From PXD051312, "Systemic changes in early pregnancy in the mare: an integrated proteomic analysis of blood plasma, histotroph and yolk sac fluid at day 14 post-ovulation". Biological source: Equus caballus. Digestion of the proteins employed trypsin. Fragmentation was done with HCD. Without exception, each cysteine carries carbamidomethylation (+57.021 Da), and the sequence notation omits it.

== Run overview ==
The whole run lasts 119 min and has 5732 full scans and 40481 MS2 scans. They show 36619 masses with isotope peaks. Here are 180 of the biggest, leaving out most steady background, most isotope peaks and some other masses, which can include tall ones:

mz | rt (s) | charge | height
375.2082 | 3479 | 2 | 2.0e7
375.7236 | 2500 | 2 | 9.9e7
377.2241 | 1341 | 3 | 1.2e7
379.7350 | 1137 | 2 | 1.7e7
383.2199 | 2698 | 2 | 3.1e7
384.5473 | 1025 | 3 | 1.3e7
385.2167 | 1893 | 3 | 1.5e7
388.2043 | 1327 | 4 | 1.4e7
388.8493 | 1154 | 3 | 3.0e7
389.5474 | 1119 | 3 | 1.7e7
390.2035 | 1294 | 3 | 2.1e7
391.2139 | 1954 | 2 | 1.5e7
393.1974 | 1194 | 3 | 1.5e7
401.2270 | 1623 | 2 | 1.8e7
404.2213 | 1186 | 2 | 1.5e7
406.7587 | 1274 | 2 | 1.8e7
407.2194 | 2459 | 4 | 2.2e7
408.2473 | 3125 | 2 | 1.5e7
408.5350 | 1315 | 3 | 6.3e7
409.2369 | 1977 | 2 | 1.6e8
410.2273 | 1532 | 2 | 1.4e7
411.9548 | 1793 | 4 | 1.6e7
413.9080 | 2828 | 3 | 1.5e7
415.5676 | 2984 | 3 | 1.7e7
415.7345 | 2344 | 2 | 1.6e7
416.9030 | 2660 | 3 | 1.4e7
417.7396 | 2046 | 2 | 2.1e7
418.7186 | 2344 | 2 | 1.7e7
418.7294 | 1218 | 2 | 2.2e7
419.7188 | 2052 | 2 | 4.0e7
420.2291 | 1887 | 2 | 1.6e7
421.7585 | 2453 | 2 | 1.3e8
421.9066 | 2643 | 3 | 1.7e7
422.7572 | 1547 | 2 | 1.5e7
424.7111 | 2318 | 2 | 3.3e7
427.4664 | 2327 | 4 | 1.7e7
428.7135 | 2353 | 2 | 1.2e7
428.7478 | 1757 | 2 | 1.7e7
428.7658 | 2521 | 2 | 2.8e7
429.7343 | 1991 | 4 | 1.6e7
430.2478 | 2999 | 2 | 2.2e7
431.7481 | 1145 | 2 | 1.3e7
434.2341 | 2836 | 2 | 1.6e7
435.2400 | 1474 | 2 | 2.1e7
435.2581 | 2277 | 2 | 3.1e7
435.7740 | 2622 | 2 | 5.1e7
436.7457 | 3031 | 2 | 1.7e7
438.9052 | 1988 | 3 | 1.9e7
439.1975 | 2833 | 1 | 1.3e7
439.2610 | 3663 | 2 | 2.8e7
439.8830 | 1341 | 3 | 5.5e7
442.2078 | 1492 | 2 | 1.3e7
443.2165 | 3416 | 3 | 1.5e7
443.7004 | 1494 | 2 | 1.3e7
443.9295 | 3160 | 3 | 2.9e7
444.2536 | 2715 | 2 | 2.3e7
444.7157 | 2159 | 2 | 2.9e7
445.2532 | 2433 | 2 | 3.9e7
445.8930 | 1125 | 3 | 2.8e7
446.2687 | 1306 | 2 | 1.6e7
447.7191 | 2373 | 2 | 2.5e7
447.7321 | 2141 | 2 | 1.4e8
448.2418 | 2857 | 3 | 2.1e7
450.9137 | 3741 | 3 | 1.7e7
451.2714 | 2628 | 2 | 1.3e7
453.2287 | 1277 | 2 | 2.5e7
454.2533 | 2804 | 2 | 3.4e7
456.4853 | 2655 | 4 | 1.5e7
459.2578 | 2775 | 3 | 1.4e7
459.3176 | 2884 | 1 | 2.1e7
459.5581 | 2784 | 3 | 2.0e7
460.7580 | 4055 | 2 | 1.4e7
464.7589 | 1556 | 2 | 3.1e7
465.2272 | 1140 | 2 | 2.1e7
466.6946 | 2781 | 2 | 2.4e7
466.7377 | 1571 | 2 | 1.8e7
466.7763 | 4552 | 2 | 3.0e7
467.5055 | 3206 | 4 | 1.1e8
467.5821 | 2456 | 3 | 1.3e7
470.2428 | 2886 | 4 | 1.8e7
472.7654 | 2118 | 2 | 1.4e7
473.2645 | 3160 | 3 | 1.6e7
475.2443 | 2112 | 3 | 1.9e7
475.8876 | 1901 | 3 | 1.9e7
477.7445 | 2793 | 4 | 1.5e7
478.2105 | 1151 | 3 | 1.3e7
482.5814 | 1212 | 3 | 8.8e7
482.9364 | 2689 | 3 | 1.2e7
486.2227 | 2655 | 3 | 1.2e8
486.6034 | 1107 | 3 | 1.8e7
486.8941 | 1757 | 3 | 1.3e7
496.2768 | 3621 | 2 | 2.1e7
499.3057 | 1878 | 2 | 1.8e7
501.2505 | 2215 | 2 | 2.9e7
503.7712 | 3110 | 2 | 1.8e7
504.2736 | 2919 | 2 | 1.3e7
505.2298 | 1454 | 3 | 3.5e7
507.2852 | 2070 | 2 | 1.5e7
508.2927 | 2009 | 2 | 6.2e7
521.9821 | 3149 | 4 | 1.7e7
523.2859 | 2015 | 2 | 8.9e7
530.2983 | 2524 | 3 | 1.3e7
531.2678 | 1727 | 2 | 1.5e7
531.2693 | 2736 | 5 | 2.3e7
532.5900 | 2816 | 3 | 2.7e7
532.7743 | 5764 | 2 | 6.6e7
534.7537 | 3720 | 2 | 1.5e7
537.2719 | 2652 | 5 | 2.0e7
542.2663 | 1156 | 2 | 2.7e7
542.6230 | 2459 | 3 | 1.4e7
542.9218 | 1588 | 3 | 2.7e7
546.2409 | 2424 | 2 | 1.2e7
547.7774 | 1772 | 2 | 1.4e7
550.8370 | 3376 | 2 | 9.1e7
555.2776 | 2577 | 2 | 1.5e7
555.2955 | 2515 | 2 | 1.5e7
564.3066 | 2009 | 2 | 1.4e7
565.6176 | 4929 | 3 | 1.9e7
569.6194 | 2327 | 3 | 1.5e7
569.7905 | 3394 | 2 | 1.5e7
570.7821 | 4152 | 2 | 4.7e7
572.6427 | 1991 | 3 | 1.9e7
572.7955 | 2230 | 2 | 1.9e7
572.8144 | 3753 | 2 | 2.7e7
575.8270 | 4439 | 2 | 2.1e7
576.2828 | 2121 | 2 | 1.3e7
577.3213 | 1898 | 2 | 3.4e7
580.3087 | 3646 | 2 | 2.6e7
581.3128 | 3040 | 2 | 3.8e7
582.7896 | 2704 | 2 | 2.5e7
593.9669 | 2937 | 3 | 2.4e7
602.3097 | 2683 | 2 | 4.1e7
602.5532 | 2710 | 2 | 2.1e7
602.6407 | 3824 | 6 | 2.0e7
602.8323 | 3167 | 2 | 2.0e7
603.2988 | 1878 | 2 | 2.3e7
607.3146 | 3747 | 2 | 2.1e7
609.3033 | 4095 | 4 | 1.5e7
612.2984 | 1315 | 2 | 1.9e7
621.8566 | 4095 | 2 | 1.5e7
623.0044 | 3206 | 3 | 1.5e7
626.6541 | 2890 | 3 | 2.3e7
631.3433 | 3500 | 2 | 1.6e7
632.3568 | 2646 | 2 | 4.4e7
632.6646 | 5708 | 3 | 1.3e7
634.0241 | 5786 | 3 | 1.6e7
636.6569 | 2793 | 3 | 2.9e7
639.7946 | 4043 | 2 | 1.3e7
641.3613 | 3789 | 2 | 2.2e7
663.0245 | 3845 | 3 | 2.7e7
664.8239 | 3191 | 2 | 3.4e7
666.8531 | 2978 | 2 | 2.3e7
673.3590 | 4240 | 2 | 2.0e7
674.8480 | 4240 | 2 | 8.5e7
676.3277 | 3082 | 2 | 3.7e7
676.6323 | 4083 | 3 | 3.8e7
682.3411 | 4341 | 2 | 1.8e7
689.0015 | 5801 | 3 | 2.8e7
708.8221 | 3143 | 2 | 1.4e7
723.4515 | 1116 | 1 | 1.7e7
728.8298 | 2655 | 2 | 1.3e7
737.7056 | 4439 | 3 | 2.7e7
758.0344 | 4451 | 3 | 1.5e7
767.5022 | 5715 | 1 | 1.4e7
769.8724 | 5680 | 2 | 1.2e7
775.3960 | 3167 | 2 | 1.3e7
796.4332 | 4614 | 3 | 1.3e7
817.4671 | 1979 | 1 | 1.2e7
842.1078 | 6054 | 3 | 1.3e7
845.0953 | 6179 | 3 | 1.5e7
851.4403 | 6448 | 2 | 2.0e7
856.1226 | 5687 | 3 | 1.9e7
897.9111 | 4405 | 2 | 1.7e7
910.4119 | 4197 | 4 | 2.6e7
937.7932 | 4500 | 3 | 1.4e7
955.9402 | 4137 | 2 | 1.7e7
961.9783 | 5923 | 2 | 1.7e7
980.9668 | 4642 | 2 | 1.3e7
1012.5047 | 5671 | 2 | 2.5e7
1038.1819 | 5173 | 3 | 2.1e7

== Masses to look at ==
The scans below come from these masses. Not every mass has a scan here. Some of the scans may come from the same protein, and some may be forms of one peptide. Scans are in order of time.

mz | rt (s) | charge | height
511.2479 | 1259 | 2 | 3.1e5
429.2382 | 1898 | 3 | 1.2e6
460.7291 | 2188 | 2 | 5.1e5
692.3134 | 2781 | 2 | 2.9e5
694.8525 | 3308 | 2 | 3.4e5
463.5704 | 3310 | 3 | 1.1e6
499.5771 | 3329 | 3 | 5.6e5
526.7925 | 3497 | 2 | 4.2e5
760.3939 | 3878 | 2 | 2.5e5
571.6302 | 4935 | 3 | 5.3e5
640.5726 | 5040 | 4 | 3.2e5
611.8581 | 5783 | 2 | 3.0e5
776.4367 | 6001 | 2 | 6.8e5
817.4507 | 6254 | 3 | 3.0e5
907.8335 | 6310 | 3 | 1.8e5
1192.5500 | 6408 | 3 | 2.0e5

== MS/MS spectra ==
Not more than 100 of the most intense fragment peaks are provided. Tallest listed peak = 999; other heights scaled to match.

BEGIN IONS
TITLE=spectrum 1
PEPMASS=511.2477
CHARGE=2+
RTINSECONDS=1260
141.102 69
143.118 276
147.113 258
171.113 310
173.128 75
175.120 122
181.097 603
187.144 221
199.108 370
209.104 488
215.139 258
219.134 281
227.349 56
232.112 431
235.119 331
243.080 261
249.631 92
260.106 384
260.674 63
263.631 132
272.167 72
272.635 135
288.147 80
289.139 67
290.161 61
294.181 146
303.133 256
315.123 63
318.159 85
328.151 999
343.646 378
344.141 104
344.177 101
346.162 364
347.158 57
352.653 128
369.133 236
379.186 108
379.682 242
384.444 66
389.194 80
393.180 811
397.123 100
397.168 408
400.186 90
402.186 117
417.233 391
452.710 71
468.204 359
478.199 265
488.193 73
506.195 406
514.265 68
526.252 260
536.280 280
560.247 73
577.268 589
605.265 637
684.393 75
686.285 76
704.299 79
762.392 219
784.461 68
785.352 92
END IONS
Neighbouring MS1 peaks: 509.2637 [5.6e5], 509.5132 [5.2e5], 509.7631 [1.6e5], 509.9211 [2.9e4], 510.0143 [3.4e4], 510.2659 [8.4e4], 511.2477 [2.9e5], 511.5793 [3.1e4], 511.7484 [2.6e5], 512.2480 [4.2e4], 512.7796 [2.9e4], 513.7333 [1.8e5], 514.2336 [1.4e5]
Matched peaks: 219.134 -> y2 +LS | 417.233 -> y4 +PT | 762.392 -> y7 +HAH | 260.106 -> b2 +VC | 397.168 -> b3 +H | 468.204 -> b4 +A | 605.265 -> b5 +H | 303.133 -> b5++ | 402.186 -> b7++ +PT | 536.280 -> y5-H2O | 452.710 -> y8-H2O++ | 785.352 -> b7-H2O | 393.180 -> b7-H2O++ | 232.112 -> a2 | 577.268 -> a5 | 346.162 -> internal-HAH | 369.133 -> internal-CHA | 506.195 -> internal-CHAH
Putative IDs: {"VCHAHPTLS": "90%"}

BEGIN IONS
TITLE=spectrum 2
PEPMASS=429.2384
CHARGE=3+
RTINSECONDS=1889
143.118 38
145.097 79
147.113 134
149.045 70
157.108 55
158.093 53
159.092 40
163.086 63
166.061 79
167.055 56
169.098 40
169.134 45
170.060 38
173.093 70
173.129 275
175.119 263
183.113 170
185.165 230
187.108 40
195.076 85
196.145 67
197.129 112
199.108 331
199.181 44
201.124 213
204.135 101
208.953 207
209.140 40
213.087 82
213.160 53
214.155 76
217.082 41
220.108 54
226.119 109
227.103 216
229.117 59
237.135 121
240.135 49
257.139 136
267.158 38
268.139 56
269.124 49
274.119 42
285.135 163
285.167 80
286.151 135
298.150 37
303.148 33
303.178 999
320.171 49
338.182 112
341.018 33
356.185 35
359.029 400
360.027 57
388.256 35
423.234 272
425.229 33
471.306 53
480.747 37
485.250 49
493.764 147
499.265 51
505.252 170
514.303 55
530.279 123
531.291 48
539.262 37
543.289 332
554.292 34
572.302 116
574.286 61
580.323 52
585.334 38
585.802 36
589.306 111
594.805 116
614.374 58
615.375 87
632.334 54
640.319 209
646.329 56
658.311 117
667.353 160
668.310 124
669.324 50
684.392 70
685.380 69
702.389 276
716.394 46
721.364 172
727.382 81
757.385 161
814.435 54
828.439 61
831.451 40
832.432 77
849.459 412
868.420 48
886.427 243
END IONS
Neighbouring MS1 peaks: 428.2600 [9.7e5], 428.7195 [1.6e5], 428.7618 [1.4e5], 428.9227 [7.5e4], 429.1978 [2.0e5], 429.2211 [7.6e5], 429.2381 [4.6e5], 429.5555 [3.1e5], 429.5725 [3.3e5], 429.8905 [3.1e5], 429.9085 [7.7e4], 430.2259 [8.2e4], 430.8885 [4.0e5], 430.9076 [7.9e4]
Matched peaks: 147.113 -> y1 +K | 204.135 -> y2 +G | 589.306 -> y5 +NRD | 702.389 -> y6 +I | 849.459 -> y7 +F | 425.229 -> y7++ | 493.764 -> y8++ +H | 201.124 -> b2 +VT | 187.108 -> y2-NH3 | 286.151 -> y5-H2O++ | 831.451 -> y7-H2O | 832.432 -> y7-NH3 | 485.250 -> y8-NH3++ | 183.113 -> b2-H2O | 173.129 -> a2 | 423.234 -> p-H2O+++ | 320.171 -> internal-TVH-H2O | 338.182 -> internal-TVH | 499.265 -> internal-INRD
Putative IDs: {"VTVHFINRDGK": "95%"}

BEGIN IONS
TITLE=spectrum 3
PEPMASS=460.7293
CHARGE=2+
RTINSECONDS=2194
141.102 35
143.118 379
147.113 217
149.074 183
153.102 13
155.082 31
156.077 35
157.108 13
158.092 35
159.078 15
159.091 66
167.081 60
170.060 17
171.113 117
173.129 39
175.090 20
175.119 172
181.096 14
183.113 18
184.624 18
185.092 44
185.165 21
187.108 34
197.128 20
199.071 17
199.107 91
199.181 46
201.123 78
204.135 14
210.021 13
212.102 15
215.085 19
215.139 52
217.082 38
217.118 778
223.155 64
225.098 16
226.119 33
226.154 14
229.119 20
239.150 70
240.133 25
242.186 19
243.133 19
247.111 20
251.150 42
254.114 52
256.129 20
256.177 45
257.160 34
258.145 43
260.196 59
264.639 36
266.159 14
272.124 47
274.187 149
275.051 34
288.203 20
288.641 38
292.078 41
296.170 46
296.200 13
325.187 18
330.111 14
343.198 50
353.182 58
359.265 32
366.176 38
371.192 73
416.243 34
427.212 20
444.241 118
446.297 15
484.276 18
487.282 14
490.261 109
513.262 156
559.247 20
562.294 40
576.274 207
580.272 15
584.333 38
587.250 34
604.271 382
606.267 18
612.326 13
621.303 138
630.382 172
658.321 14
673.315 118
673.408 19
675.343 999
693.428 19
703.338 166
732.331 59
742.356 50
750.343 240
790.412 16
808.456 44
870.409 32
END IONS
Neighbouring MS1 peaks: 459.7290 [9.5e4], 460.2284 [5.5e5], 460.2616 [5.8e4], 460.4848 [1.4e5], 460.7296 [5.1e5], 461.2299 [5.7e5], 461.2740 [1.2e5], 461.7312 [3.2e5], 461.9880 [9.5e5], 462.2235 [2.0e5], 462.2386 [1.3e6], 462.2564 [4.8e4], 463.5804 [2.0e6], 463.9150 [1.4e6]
Matched peaks: 175.119 -> y1 +R | 274.187 -> y2 +V | 490.261 -> y4 +SE | 621.303 -> y5 +M | 750.343 -> y6 +E | 171.113 -> b2 +GI | 157.108 -> y1-H2O | 158.092 -> y1-NH3 | 256.177 -> y2-H2O | 257.160 -> y2-NH3 | 604.271 -> y5-NH3 | 732.331 -> y6-H2O | 153.102 -> b2-H2O | 143.118 -> a2
Putative IDs: {"GIEMSEVR": "98%"}
Looks chimeric with: MCPSSVLK, charge 2, m/z 461.23; its peaks: 147.113 -> y1 | 260.196 -> y2 | 292.078 -> b2 | 359.265 -> y3 | 446.297 -> y4 | 630.382 -> y6 | 790.412 -> y7

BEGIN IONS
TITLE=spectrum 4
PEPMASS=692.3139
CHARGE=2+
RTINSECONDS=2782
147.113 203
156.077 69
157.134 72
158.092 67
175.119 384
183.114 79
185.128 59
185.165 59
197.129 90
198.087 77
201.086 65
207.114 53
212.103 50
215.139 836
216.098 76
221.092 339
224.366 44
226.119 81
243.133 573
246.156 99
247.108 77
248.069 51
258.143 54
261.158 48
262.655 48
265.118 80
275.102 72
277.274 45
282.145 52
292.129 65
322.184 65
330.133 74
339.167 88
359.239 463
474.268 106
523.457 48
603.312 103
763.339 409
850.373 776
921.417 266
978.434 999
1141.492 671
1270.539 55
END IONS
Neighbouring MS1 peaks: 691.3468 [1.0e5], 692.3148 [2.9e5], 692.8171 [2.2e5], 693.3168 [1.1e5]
Matched peaks: 175.119 -> y1 +R | 246.156 -> y2 +A | 359.239 -> y3 +I | 474.268 -> y4 +D | 603.312 -> y5 +E | 763.339 -> y6 +C | 850.373 -> y7 +S | 921.417 -> y8 +A | 978.434 -> y9 +G | 1141.492 -> y10 +Y | 1270.539 -> y11 +E | 243.133 -> b2 +LE | 158.092 -> y1-NH3 | 215.139 -> a2 | 157.134 -> internal-IA-CO | 185.128 -> internal-IA | 198.087 -> internal-GAS-H2O | 216.098 -> internal-GAS | 221.092 -> internal-YG | 248.069 -> internal-SC | 292.129 -> internal-YGA
Putative IDs: {"LEYGASCEDIAR": "99%"}

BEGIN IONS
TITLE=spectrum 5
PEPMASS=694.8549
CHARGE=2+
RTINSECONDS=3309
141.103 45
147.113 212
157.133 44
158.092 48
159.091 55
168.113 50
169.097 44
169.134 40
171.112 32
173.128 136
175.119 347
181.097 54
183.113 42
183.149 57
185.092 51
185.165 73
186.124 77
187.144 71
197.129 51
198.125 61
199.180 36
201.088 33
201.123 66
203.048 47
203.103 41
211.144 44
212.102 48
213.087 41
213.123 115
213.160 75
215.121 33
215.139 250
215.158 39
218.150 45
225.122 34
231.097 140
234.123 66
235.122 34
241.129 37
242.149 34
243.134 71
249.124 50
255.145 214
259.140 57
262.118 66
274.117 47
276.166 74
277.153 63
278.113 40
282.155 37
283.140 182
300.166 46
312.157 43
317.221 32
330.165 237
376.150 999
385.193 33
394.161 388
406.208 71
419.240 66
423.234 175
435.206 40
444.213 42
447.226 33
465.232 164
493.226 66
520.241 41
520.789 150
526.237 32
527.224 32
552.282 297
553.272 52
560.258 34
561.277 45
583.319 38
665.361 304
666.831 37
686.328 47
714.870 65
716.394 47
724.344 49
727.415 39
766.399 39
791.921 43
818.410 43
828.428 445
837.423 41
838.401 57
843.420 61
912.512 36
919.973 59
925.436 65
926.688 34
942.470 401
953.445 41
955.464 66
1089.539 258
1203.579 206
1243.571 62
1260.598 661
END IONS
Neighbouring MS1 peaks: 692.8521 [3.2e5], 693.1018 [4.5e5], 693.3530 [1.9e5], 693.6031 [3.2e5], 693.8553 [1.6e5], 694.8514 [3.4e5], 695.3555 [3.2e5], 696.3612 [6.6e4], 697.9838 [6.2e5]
Matched peaks: 175.119 -> y1 +R | 276.166 -> y2 +T | 423.234 -> y3 +F | 552.282 -> y4 +E | 665.361 -> y5 +I | 828.428 -> y6 +Y | 942.470 -> y7 +N | 1089.539 -> y8 +F | 1203.579 -> y9 +N | 1260.598 -> y10 +G | 186.124 -> b2 +KG | 300.166 -> b3 +N | 561.277 -> b5 +FN | 724.344 -> b6 +Y | 837.423 -> b7 +I | 158.092 -> y1-NH3 | 259.140 -> y2-NH3 | 406.208 -> y3-NH3 | 925.436 -> y7-NH3 | 1243.571 -> y10-NH3 | 168.113 -> b2-H2O | 169.097 -> b2-NH3 | 282.155 -> b3-H2O | 283.140 -> b3-NH3 | 686.328 -> p-NH3++ | 215.139 -> internal-IE-CO | 225.122 -> internal-IE-H2O | 234.123 -> internal-NF-CO | 243.134 -> internal-IE | 249.124 -> internal-FT | 262.118 -> internal-NF | 277.153 -> internal-YI | 278.113 -> internal-NY | 520.241 -> internal-NYIE
Putative IDs: {"KGNFNYIEFTR": "99%"}

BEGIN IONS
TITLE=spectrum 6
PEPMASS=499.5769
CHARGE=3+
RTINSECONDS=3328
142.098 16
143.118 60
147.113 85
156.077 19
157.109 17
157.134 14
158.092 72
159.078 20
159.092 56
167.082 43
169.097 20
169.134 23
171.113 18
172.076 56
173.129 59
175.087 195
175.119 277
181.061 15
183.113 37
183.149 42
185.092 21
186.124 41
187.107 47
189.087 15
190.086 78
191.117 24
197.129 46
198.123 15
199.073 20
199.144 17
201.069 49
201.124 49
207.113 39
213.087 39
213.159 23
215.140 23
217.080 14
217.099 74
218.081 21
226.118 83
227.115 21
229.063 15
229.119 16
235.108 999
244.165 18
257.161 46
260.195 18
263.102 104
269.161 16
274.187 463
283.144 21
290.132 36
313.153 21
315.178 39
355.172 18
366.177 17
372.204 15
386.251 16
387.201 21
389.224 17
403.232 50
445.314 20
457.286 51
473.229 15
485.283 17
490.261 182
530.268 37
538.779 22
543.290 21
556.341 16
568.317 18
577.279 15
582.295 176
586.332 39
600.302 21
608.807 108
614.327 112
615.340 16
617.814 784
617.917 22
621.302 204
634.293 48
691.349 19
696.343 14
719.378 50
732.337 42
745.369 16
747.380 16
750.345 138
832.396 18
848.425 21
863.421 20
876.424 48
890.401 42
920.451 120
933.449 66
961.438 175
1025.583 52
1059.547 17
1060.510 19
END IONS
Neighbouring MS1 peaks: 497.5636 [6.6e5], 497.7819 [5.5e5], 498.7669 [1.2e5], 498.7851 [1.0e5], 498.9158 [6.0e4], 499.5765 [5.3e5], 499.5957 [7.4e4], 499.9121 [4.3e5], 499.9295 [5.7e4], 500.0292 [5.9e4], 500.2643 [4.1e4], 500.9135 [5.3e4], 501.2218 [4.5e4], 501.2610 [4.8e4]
Relative to scan 3, this peptide measures about 576.26 Da heavier. The peaks in common include that scan's y1, y2, y4, y5 and y6. Moved by the same mass: scan 3's b2 to 747.380 (b7 here).
Matched peaks: 175.119 -> y1 +R | 274.187 -> y2 +V | 403.232 -> y3 +E | 490.261 -> y4 +S | 621.302 -> y5 +M | 750.345 -> y6 +E | 920.451 -> y8 +GI | 538.779 -> y9++ +R | 582.295 -> y10++ +S | 617.814 -> y11++ +A | 691.349 -> y12++ +F | 263.102 -> b2 +DF | 577.279 -> b5 +ASR | 634.293 -> b6 +G | 747.380 -> b7 +I | 876.424 -> b8 +E | 157.109 -> y1-H2O | 158.092 -> y1-NH3 | 257.161 -> y2-NH3 | 732.337 -> y6-H2O | 530.268 -> y9-NH3++ | 608.807 -> y11-H2O++ | 235.108 -> a2 | 848.425 -> a8 | 143.118 -> internal-GI-CO | 159.078 -> internal-AS | 171.113 -> internal-GI | 189.087 -> internal-SE-CO | 199.073 -> internal-SE-H2O | 201.124 -> internal-EV-CO | 217.080 -> internal-SE | 229.119 -> internal-EV | 315.178 -> internal-ASR
Putative IDs: {"DFASRGIEMSEVR": "99%"}

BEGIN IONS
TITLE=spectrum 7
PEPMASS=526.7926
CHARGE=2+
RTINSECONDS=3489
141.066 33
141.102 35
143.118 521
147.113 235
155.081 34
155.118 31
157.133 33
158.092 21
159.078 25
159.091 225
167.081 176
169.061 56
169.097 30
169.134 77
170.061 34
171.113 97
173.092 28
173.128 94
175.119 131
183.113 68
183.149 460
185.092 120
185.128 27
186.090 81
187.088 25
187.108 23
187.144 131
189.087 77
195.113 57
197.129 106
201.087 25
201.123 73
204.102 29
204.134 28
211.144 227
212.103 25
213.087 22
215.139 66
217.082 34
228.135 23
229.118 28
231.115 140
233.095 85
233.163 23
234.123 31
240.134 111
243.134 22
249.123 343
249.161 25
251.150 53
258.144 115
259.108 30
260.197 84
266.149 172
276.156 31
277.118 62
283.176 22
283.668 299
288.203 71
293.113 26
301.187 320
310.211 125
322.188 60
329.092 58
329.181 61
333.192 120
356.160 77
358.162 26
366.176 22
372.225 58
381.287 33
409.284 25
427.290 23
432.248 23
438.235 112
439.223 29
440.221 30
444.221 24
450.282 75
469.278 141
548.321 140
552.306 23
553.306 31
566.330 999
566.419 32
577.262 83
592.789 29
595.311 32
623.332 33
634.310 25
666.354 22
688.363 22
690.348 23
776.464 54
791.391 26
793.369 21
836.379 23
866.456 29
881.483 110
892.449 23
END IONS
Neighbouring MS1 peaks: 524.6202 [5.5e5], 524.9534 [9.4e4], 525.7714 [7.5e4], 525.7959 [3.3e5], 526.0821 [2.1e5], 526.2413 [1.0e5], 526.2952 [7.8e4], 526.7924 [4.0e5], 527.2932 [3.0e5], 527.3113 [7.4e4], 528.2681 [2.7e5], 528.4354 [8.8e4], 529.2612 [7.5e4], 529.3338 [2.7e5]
Matched peaks: 147.113 -> y1 +K | 204.134 -> y2 +G | 301.187 -> y3 +P | 372.225 -> y4 +A | 469.278 -> y5 +P | 566.330 -> y6 +P | 283.668 -> y6++ | 776.464 -> y8 +PL | 277.118 -> b2 +EF | 187.108 -> y2-NH3 | 283.176 -> y3-H2O | 259.108 -> b2-H2O | 356.160 -> b3-H2O | 249.123 -> a2 | 266.149 -> internal-PPA
Putative IDs: {"EFPLPPAPGK": "99%"}

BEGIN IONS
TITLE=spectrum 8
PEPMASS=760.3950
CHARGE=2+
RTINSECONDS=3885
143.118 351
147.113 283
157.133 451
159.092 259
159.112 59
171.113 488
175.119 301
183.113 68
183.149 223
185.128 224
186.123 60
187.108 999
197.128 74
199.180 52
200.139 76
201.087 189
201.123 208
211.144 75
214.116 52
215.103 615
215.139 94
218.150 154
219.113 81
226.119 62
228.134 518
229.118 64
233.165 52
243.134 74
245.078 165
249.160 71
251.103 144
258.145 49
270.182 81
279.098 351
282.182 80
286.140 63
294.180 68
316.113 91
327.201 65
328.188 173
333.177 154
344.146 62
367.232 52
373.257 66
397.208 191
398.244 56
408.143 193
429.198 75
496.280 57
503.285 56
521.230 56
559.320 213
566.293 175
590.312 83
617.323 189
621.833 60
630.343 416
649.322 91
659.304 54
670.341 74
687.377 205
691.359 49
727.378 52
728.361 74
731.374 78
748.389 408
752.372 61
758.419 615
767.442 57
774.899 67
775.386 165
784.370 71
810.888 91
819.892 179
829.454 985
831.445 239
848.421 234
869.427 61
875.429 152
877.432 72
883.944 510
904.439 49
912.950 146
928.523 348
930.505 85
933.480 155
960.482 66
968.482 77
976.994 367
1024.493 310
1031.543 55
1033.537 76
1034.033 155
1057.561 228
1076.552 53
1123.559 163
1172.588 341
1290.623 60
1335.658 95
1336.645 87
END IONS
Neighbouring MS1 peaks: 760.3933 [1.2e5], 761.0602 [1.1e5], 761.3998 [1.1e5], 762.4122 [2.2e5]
Matched peaks: 175.119 -> y1 +R | 373.257 -> y3 +VV | 559.320 -> y5 +GE | 687.377 -> y6 +Q | 758.419 -> y7 +A | 829.454 -> y8 +A | 928.523 -> y9 +V | 1057.561 -> y10 +E | 1172.588 -> y11 +D | 1335.658 -> y12 +Y | 185.128 -> b2 +AL | 670.341 -> y6-NH3 | 157.133 -> a2 | 286.140 -> internal-GEV | 328.188 -> internal-EVV | 344.146 -> internal-DEV | 408.143 -> internal-YDE
Putative IDs: {"ALYDEVAAQGEVVR": "99%"}
Looks chimeric with: AVVQVFEGTSGIDAK, charge 2, m/z 760.90; its peaks: 147.113 -> y1 | 171.113 -> b2 | 218.150 -> y2 | 270.182 -> b3 | 333.177 -> y3 | 503.285 -> y5 | 590.312 -> y6 | 691.359 -> y7 | 748.389 -> y8 | 877.432 -> y9 | 1024.493 -> y10 | 1123.559 -> y11

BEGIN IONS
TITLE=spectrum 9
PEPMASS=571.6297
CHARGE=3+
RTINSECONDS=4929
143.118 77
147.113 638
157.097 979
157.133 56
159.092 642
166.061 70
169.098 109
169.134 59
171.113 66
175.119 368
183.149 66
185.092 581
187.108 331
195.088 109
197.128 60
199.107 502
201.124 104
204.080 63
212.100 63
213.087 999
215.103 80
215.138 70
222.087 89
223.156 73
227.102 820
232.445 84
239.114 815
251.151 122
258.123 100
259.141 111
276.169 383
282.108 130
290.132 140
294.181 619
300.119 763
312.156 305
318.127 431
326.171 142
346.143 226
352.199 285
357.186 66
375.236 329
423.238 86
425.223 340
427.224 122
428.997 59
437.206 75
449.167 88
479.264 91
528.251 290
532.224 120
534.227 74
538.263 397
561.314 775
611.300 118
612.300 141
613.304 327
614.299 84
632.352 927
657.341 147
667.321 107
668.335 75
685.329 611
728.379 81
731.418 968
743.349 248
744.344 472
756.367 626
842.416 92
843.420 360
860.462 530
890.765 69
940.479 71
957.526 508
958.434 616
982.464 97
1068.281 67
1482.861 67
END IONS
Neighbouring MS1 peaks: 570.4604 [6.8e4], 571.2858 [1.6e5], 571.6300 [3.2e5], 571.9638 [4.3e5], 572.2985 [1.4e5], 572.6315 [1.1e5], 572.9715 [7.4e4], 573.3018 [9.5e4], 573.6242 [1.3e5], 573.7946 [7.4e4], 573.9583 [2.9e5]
Matched peaks: 175.119 -> y1 +R | 276.169 -> y2 +T | 375.236 -> y3 +V | 561.314 -> y4 +W | 632.352 -> y5 +A | 731.418 -> y6 +V | 860.462 -> y7 +E | 957.526 -> y8 +P | 479.264 -> y8++ | 239.114 -> b2 +TH | 352.199 -> b3 +I | 423.238 -> b4 +A | 538.263 -> b5 +D | 685.329 -> b6 +F | 756.367 -> b7 +A | 982.464 -> b9 +PE | 259.141 -> y2-NH3 | 940.479 -> y8-NH3 | 667.321 -> b6-H2O | 143.118 -> internal-VA-CO | 169.098 -> internal-AP | 171.113 -> internal-VA | 199.107 -> internal-PE-CO | 201.124 -> internal-VT | 223.156 -> internal-HI-CO | 227.102 -> internal-PE | 251.151 -> internal-HI | 258.123 -> internal-AW | 326.171 -> internal-PEV | 159.092 -> immonium W
Putative IDs: {"THIADFAPEVAWVTR": "99%"}

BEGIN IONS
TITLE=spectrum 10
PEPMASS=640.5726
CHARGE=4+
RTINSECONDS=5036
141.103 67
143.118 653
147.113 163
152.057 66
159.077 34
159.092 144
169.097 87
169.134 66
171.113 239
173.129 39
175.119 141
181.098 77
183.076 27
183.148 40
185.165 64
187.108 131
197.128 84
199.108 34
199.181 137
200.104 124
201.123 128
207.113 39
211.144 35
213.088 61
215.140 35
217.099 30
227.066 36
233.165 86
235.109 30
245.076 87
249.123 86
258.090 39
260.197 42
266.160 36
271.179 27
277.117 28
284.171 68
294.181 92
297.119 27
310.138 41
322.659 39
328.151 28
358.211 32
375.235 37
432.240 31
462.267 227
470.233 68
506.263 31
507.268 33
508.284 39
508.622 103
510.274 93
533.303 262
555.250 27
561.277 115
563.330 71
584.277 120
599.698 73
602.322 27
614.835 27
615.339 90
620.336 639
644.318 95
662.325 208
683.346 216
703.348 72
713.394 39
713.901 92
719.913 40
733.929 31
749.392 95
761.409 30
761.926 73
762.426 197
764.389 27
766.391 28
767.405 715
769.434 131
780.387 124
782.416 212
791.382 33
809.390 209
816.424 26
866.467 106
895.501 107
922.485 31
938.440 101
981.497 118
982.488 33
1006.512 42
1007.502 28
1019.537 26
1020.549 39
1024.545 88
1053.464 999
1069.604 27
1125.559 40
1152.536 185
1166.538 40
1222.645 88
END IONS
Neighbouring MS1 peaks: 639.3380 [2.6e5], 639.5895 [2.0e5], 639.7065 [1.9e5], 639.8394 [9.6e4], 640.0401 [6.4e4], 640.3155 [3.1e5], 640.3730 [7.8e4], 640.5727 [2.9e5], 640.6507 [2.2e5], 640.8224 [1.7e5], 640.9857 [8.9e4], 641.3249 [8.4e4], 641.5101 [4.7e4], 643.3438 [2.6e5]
Matched peaks: 147.113 -> y1 +K | 284.171 -> y2 +H | 207.113 -> y3++ +E | 470.233 -> y4 +G | 584.277 -> y5 +N | 683.346 -> y6 +V | 782.416 -> y7 +V | 895.501 -> y8 +L | 1024.545 -> y9 +E | 1222.645 -> y11 +PT | 171.113 -> b2 +GI | 266.160 -> y2-H2O | 143.118 -> a2 | 310.138 -> internal-PTE-H2O | 328.151 -> internal-PTE | 159.092 -> immonium W
Putative IDs: {"GIAQILHPCWCPTELVVNGEHK selected as M+1": "99%"}

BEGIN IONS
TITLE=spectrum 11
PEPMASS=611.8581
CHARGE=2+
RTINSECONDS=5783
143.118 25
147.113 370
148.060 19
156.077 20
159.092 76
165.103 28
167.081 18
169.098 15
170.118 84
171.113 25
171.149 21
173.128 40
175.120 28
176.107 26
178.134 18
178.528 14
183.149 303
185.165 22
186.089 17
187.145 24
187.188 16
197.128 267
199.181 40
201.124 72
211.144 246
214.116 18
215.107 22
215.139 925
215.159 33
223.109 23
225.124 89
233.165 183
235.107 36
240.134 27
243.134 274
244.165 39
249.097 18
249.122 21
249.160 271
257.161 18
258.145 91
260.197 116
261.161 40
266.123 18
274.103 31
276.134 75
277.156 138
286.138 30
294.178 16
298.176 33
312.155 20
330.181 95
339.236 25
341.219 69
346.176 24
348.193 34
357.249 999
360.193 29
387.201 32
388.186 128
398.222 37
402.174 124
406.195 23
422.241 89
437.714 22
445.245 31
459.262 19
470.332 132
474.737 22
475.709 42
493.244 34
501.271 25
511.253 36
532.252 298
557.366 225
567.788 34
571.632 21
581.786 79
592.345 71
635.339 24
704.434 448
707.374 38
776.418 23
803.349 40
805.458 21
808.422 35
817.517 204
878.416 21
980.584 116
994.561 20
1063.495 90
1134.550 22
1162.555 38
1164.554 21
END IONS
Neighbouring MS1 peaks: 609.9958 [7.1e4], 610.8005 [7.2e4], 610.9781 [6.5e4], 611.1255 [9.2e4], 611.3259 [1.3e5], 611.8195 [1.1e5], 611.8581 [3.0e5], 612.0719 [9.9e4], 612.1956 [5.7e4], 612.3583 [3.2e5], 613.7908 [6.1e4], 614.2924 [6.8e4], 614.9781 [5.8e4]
Matched peaks: 147.113 -> y1 +K | 260.197 -> y2 +I | 357.249 -> y3 +P | 470.332 -> y4 +L | 557.366 -> y5 +S | 704.434 -> y6 +F | 817.517 -> y7 +L | 980.584 -> y8 +Y | 243.134 -> b2 +EI | 406.195 -> b3 +Y | 339.236 -> y3-H2O | 225.124 -> b2-H2O | 388.186 -> b3-H2O | 501.271 -> b4-H2O | 215.139 -> a2 | 173.128 -> internal-SL-CO | 183.149 -> internal-LP-CO | 201.124 -> internal-SL | 211.144 -> internal-LP | 233.165 -> internal-LF-CO | 235.107 -> internal-FS | 249.160 -> internal-IY-CO | 261.161 -> internal-LF | 277.156 -> internal-IY | 298.176 -> internal-SLP | 330.181 -> internal-LFS-H2O | 348.193 -> internal-LFS | 445.245 -> internal-FSLP | 511.253 -> internal-YLFS
Putative IDs: {"EIYLFSLPIK": "99%"}

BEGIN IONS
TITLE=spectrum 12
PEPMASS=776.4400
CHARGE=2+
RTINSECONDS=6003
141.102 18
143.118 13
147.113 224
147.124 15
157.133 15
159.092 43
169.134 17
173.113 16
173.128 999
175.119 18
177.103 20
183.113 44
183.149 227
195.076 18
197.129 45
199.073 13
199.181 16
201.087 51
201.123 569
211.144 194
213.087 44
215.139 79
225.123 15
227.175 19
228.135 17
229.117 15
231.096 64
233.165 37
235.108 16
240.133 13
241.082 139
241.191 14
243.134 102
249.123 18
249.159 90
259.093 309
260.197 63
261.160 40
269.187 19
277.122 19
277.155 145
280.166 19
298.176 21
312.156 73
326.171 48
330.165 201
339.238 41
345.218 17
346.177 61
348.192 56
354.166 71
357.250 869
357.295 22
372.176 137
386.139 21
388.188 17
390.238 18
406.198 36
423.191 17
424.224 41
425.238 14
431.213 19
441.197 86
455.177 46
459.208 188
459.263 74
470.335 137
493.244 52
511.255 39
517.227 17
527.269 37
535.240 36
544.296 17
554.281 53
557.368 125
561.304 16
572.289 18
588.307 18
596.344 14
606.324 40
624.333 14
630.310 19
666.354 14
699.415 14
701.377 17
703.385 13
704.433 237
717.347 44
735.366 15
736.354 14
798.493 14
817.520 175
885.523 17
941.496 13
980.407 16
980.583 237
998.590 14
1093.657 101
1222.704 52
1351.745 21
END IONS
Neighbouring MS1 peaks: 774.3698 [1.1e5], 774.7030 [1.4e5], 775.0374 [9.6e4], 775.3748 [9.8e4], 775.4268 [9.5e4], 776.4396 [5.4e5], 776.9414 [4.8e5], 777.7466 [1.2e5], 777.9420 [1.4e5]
Against scan 11, this peptide measures about 329.16 Da heavier. Shared peaks include that scan's y1, y2, y3, y4, y5, y6, y7 and y8. Shifted by that mass: scan 11's b2 to 572.289 (b5 here), b3 to 735.366 (b6 here).
Matched peaks: 147.113 -> y1 +K | 260.197 -> y2 +I | 357.250 -> y3 +P | 470.335 -> y4 +L | 557.368 -> y5 +S | 704.433 -> y6 +F | 817.520 -> y7 +L | 980.583 -> y8 +Y | 1093.657 -> y9 +I | 1222.704 -> y10 +E | 1351.745 -> y11 +E | 201.123 -> b2 +SL | 330.165 -> b3 +E | 459.208 -> b4 +E | 572.289 -> b5 +I | 735.366 -> b6 +Y | 339.238 -> y3-H2O | 183.113 -> b2-H2O | 312.156 -> b3-H2O | 441.197 -> b4-H2O | 554.281 -> b5-H2O | 717.347 -> b6-H2O | 173.128 -> a2 | 431.213 -> a4 | 544.296 -> a5 | 183.149 -> internal-LP-CO | 211.144 -> internal-LP | 215.139 -> internal-LE-CO | 225.123 -> internal-LE-H2O | 231.096 -> internal-EE-CO | 233.165 -> internal-LF-CO | 235.108 -> internal-FS | 241.082 -> internal-EE-H2O | 243.134 -> internal-LE | 249.159 -> internal-IY-CO | 259.093 -> internal-EE | 261.160 -> internal-LF | 277.155 -> internal-IY | 280.166 -> internal-SLP-H2O | 298.176 -> internal-SLP | 348.192 -> internal-LFS | 354.166 -> internal-LEE-H2O | 372.176 -> internal-LEE | 388.188 -> internal-EIY-H2O | 390.238 -> internal-IYL | 406.198 -> internal-EIY | 424.224 -> internal-YLF | 511.255 -> internal-YLFS | 535.240 -> internal-EEIY
Putative IDs: {"SLEEIYLFSLPIK": "99%"}

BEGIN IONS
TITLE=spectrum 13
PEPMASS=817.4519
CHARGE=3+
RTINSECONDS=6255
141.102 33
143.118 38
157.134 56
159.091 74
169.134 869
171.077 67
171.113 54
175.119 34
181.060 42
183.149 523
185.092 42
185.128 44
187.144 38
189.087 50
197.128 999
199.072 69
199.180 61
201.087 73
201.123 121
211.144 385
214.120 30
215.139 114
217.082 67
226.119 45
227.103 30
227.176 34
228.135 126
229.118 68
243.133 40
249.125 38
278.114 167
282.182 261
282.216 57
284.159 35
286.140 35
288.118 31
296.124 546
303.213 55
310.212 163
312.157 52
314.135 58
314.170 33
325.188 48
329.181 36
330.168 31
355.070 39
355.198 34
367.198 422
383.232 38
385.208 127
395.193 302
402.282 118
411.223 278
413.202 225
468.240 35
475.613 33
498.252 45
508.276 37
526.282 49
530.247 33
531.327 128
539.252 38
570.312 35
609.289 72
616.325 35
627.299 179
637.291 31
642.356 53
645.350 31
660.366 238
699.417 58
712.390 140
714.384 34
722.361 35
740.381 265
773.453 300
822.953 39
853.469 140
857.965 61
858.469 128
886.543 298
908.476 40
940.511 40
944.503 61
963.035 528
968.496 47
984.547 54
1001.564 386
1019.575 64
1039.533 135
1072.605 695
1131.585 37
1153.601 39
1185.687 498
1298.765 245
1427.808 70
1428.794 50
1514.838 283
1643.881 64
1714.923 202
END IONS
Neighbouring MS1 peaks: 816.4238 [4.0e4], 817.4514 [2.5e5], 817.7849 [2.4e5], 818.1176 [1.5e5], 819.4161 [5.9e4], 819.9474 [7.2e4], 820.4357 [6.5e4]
Matched peaks: 303.213 -> y2 +RK | 402.282 -> y3 +V | 531.327 -> y4 +E | 660.366 -> y5 +E | 773.453 -> y6 +L | 886.543 -> y7 +I | 1001.564 -> y8 +D | 1072.605 -> y9 +A | 1185.687 -> y10 +L | 1298.765 -> y11 +L | 1427.808 -> y12 +E | 1514.838 -> y13 +S | 1643.881 -> y14 +E | 1714.923 -> y15 +A | 857.965 -> y15++ | 963.035 -> y17++ +PL | 1019.575 -> y18++ +I | 217.082 -> b2 +ES | 314.135 -> b3 +P | 413.202 -> b4 +V | 526.282 -> b5 +I | 642.356 -> y5-H2O | 984.547 -> y8-NH3 | 199.072 -> b2-H2O | 296.124 -> b3-H2O | 395.193 -> b4-H2O | 508.276 -> b5-H2O | 189.087 -> a2 | 286.140 -> a3 | 385.208 -> a4 | 157.134 -> internal-LA-CO | 169.134 -> internal-PV-CO | 183.149 -> internal-IP-CO | 185.092 -> internal-SP | 185.128 -> internal-LA | 197.128 -> internal-PV | 199.180 -> internal-LL-CO | 201.087 -> internal-AE | 201.123 -> internal-DI-CO | 211.144 -> internal-IP | 215.139 -> internal-EL-CO | 227.176 -> internal-LL | 229.118 -> internal-DI | 243.133 -> internal-EL | 282.182 -> internal-PLA | 284.159 -> internal-SPV | 288.118 -> internal-AES | 310.212 -> internal-PVI | 312.157 -> internal-SEL-H2O | 314.170 -> internal-LAE | 330.168 -> internal-SEL | 411.223 -> internal-PLAE | 627.299 -> internal-PLAESE
Putative IDs: {"ESPVIPLAESELLADILEEVRK": "99%"}

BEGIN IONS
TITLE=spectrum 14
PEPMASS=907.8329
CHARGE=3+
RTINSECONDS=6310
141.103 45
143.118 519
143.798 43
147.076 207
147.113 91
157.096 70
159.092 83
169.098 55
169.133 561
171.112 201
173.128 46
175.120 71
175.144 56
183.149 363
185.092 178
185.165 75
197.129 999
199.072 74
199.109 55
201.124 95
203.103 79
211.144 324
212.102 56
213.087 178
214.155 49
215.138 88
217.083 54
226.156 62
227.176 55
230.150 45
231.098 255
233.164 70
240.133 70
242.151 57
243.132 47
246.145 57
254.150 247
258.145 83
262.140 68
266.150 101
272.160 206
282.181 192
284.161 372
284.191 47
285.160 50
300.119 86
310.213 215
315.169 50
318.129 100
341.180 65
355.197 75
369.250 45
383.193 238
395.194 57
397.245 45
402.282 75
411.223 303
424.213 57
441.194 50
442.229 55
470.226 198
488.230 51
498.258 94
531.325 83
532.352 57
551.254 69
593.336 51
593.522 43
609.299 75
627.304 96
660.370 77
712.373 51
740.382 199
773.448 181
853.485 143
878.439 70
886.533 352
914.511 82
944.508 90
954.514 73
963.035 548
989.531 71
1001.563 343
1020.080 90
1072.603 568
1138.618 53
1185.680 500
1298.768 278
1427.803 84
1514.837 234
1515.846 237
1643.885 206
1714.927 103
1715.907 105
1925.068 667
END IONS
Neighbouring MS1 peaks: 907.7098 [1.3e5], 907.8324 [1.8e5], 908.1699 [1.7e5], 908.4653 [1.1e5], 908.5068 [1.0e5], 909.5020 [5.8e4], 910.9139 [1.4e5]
Compared with scan 13, the neutral mass is about 271.14 Da heavier. The peaks in common include that scan's y9, y10, y11, y12, y13, y14, y15 and y17++. Shifted by that mass: that scan's b2 to 488.230 (b5 here).
Matched peaks: 147.113 -> y1 +K | 402.282 -> y3 +VR | 531.325 -> y4 +E | 660.370 -> y5 +E | 773.448 -> y6 +L | 886.533 -> y7 +I | 1001.563 -> y8 +D | 1072.603 -> y9 +A | 1185.680 -> y10 +L | 593.336 -> y10++ | 1298.768 -> y11 +L | 1427.803 -> y12 +E | 1514.837 -> y13 +S | 1643.885 -> y14 +E | 1714.927 -> y15 +A | 914.511 -> y16++ +L | 1925.068 -> y17 +P | 963.035 -> y17++ | 171.112 -> b2 +GL | 272.160 -> b3 +T | 488.230 -> b5 +ES | 954.514 -> y17-NH3++ | 254.150 -> b3-H2O | 383.193 -> b4-H2O | 470.226 -> b5-H2O | 143.118 -> a2 | 157.096 -> internal-SP-CO | 169.133 -> internal-PV-CO | 183.149 -> internal-IP-CO | 185.092 -> internal-SP | 197.129 -> internal-PV | 199.072 -> internal-ES-H2O | 203.103 -> internal-TE-CO | 211.144 -> internal-IP | 213.087 -> internal-TE-H2O | 215.138 -> internal-LT | 217.083 -> internal-ES | 227.176 -> internal-LL | 231.098 -> internal-TE | 243.132 -> internal-EL | 266.150 -> internal-SPV-H2O | 282.181 -> internal-PLA | 284.161 -> internal-SPV | 300.119 -> internal-TES-H2O | 310.213 -> internal-PVI | 318.129 -> internal-TES | 397.245 -> internal-SPVI | 411.223 -> internal-PLAE | 498.258 -> internal-PLAES | 1515.846 -> y13 isotope
Putative IDs: {"GLTESPVIPLAESELLADILEEVRK": "99%"}

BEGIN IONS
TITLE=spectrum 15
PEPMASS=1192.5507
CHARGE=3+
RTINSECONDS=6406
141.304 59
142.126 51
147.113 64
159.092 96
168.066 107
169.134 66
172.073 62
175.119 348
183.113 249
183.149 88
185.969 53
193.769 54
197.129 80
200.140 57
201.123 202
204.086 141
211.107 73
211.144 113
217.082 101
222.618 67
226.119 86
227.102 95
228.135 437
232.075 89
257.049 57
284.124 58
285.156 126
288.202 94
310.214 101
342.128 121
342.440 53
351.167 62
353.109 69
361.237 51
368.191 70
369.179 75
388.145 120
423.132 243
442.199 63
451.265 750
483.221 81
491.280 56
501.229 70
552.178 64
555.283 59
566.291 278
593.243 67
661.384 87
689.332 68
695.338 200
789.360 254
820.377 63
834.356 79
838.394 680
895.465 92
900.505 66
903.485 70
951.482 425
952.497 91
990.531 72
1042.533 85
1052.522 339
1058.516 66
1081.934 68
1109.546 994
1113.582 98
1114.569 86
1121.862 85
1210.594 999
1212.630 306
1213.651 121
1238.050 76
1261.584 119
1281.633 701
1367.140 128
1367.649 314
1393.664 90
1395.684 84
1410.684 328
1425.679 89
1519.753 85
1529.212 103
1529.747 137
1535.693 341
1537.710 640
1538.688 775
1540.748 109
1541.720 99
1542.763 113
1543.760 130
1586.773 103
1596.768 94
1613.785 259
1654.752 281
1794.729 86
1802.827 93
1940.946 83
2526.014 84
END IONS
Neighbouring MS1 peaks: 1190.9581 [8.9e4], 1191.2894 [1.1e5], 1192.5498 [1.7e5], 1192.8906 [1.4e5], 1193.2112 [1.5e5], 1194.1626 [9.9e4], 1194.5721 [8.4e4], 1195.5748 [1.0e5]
Matched peaks: 175.119 -> y1 +R | 288.202 -> y2 +L | 1281.633 -> y11 | 1410.684 -> y12 +E | 1654.752 -> y14 +DE | 1367.140 -> y23++ | 1537.710 -> y26++ +PED | 228.135 -> b2 +LN | 285.156 -> b3 +G | 501.229 -> b5 +TD | 1210.594 -> b11 | 1395.684 -> b13 +NA | 1542.763 -> b14 +F | 1613.785 -> b15 +A | 789.360 -> y6-NH3 | 1393.664 -> y12-NH3 | 1529.212 -> y26-NH3++ | 211.107 -> b2-NH3 | 368.191 -> b4-H2O | 369.179 -> b4-NH3 | 483.221 -> b5-H2O | 689.332 -> b13-H2O++ | 1596.768 -> b15-NH3 | 200.140 -> a2 | 342.128 -> internal-DPE | 388.145 -> internal-NGTD | 423.132 -> internal-CFD | 552.178 -> internal-CFDE | 1367.649 -> y23++ isotope | 1543.760 -> b14 isotope
Putative IDs: {"LNGTDPEDVIRNAFACFDEEASGFIHEDHLR selected as M+1": "90%"}

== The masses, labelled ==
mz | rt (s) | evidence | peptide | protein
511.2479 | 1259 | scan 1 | VCHAHPTLS | DLD
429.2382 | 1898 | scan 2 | VTVHFINRDGK | Adrenal ferredoxin (A0A9L0TBA0)
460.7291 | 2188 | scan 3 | GIEMSEVR | DLD
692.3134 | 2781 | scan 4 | LEYGASCEDIAR | DLD
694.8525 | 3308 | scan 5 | KGNFNYIEFTR | MYL12A
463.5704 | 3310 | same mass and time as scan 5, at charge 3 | KGNFNYIEFTR | MYL12A
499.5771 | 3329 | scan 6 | DFASRGIEMSEVR | DLD
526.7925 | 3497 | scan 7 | EFPLPPAPGK | DHDH
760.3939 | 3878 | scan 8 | ALYDEVAAQGEVVR | EPRS1
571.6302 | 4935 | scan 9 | THIADFAPEVAWVTR | EPRS1
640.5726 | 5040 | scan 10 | GIAQILHPCWCPTELVVNGEHK selected as M+1 | DHDH
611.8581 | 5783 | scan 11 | EIYLFSLPIK | RPS2
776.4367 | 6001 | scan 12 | SLEEIYLFSLPIK | RPS2
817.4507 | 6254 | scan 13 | ESPVIPLAESELLADILEEVRK | DHDH
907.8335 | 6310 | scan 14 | GLTESPVIPLAESELLADILEEVRK | DHDH
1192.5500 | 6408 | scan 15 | LNGTDPEDVIRNAFACFDEEASGFIHEDHLR selected as M+1 | a variant or close relative of MYL12A

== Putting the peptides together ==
- Scans 1, 3, 4 and 6: 4 peptides of Dihydrolipoyl dehydrogenase (DLD, F6U3F1). These scans cover residues 105-117 and 471-491 of its 509 residues.
- Scans 5 and 15: 2 peptides of Myosin light chain 12A (MYL12A, F6YAZ9) or of its close relatives.
- Scans 7, 10, 13 and 14: 4 peptides of Dihydrodiol dehydrogenase (DHDH, F7C081). These scans cover residues 230-261 and 285-309 of its 320 residues.
- Scans 8 and 9: 2 peptides of Bifunctional glutamate/proline--tRNA ligase (EPRS1, A0A3Q2LSB2). These scans cover residues 832-845 and 1099-1113 of its 1519 residues.
- Scans 11 and 12: 2 peptides of Small ribosomal subunit protein uS5 (RPS2, A0A5F5Q172). These scans cover residues 77-89 of its 293 residues.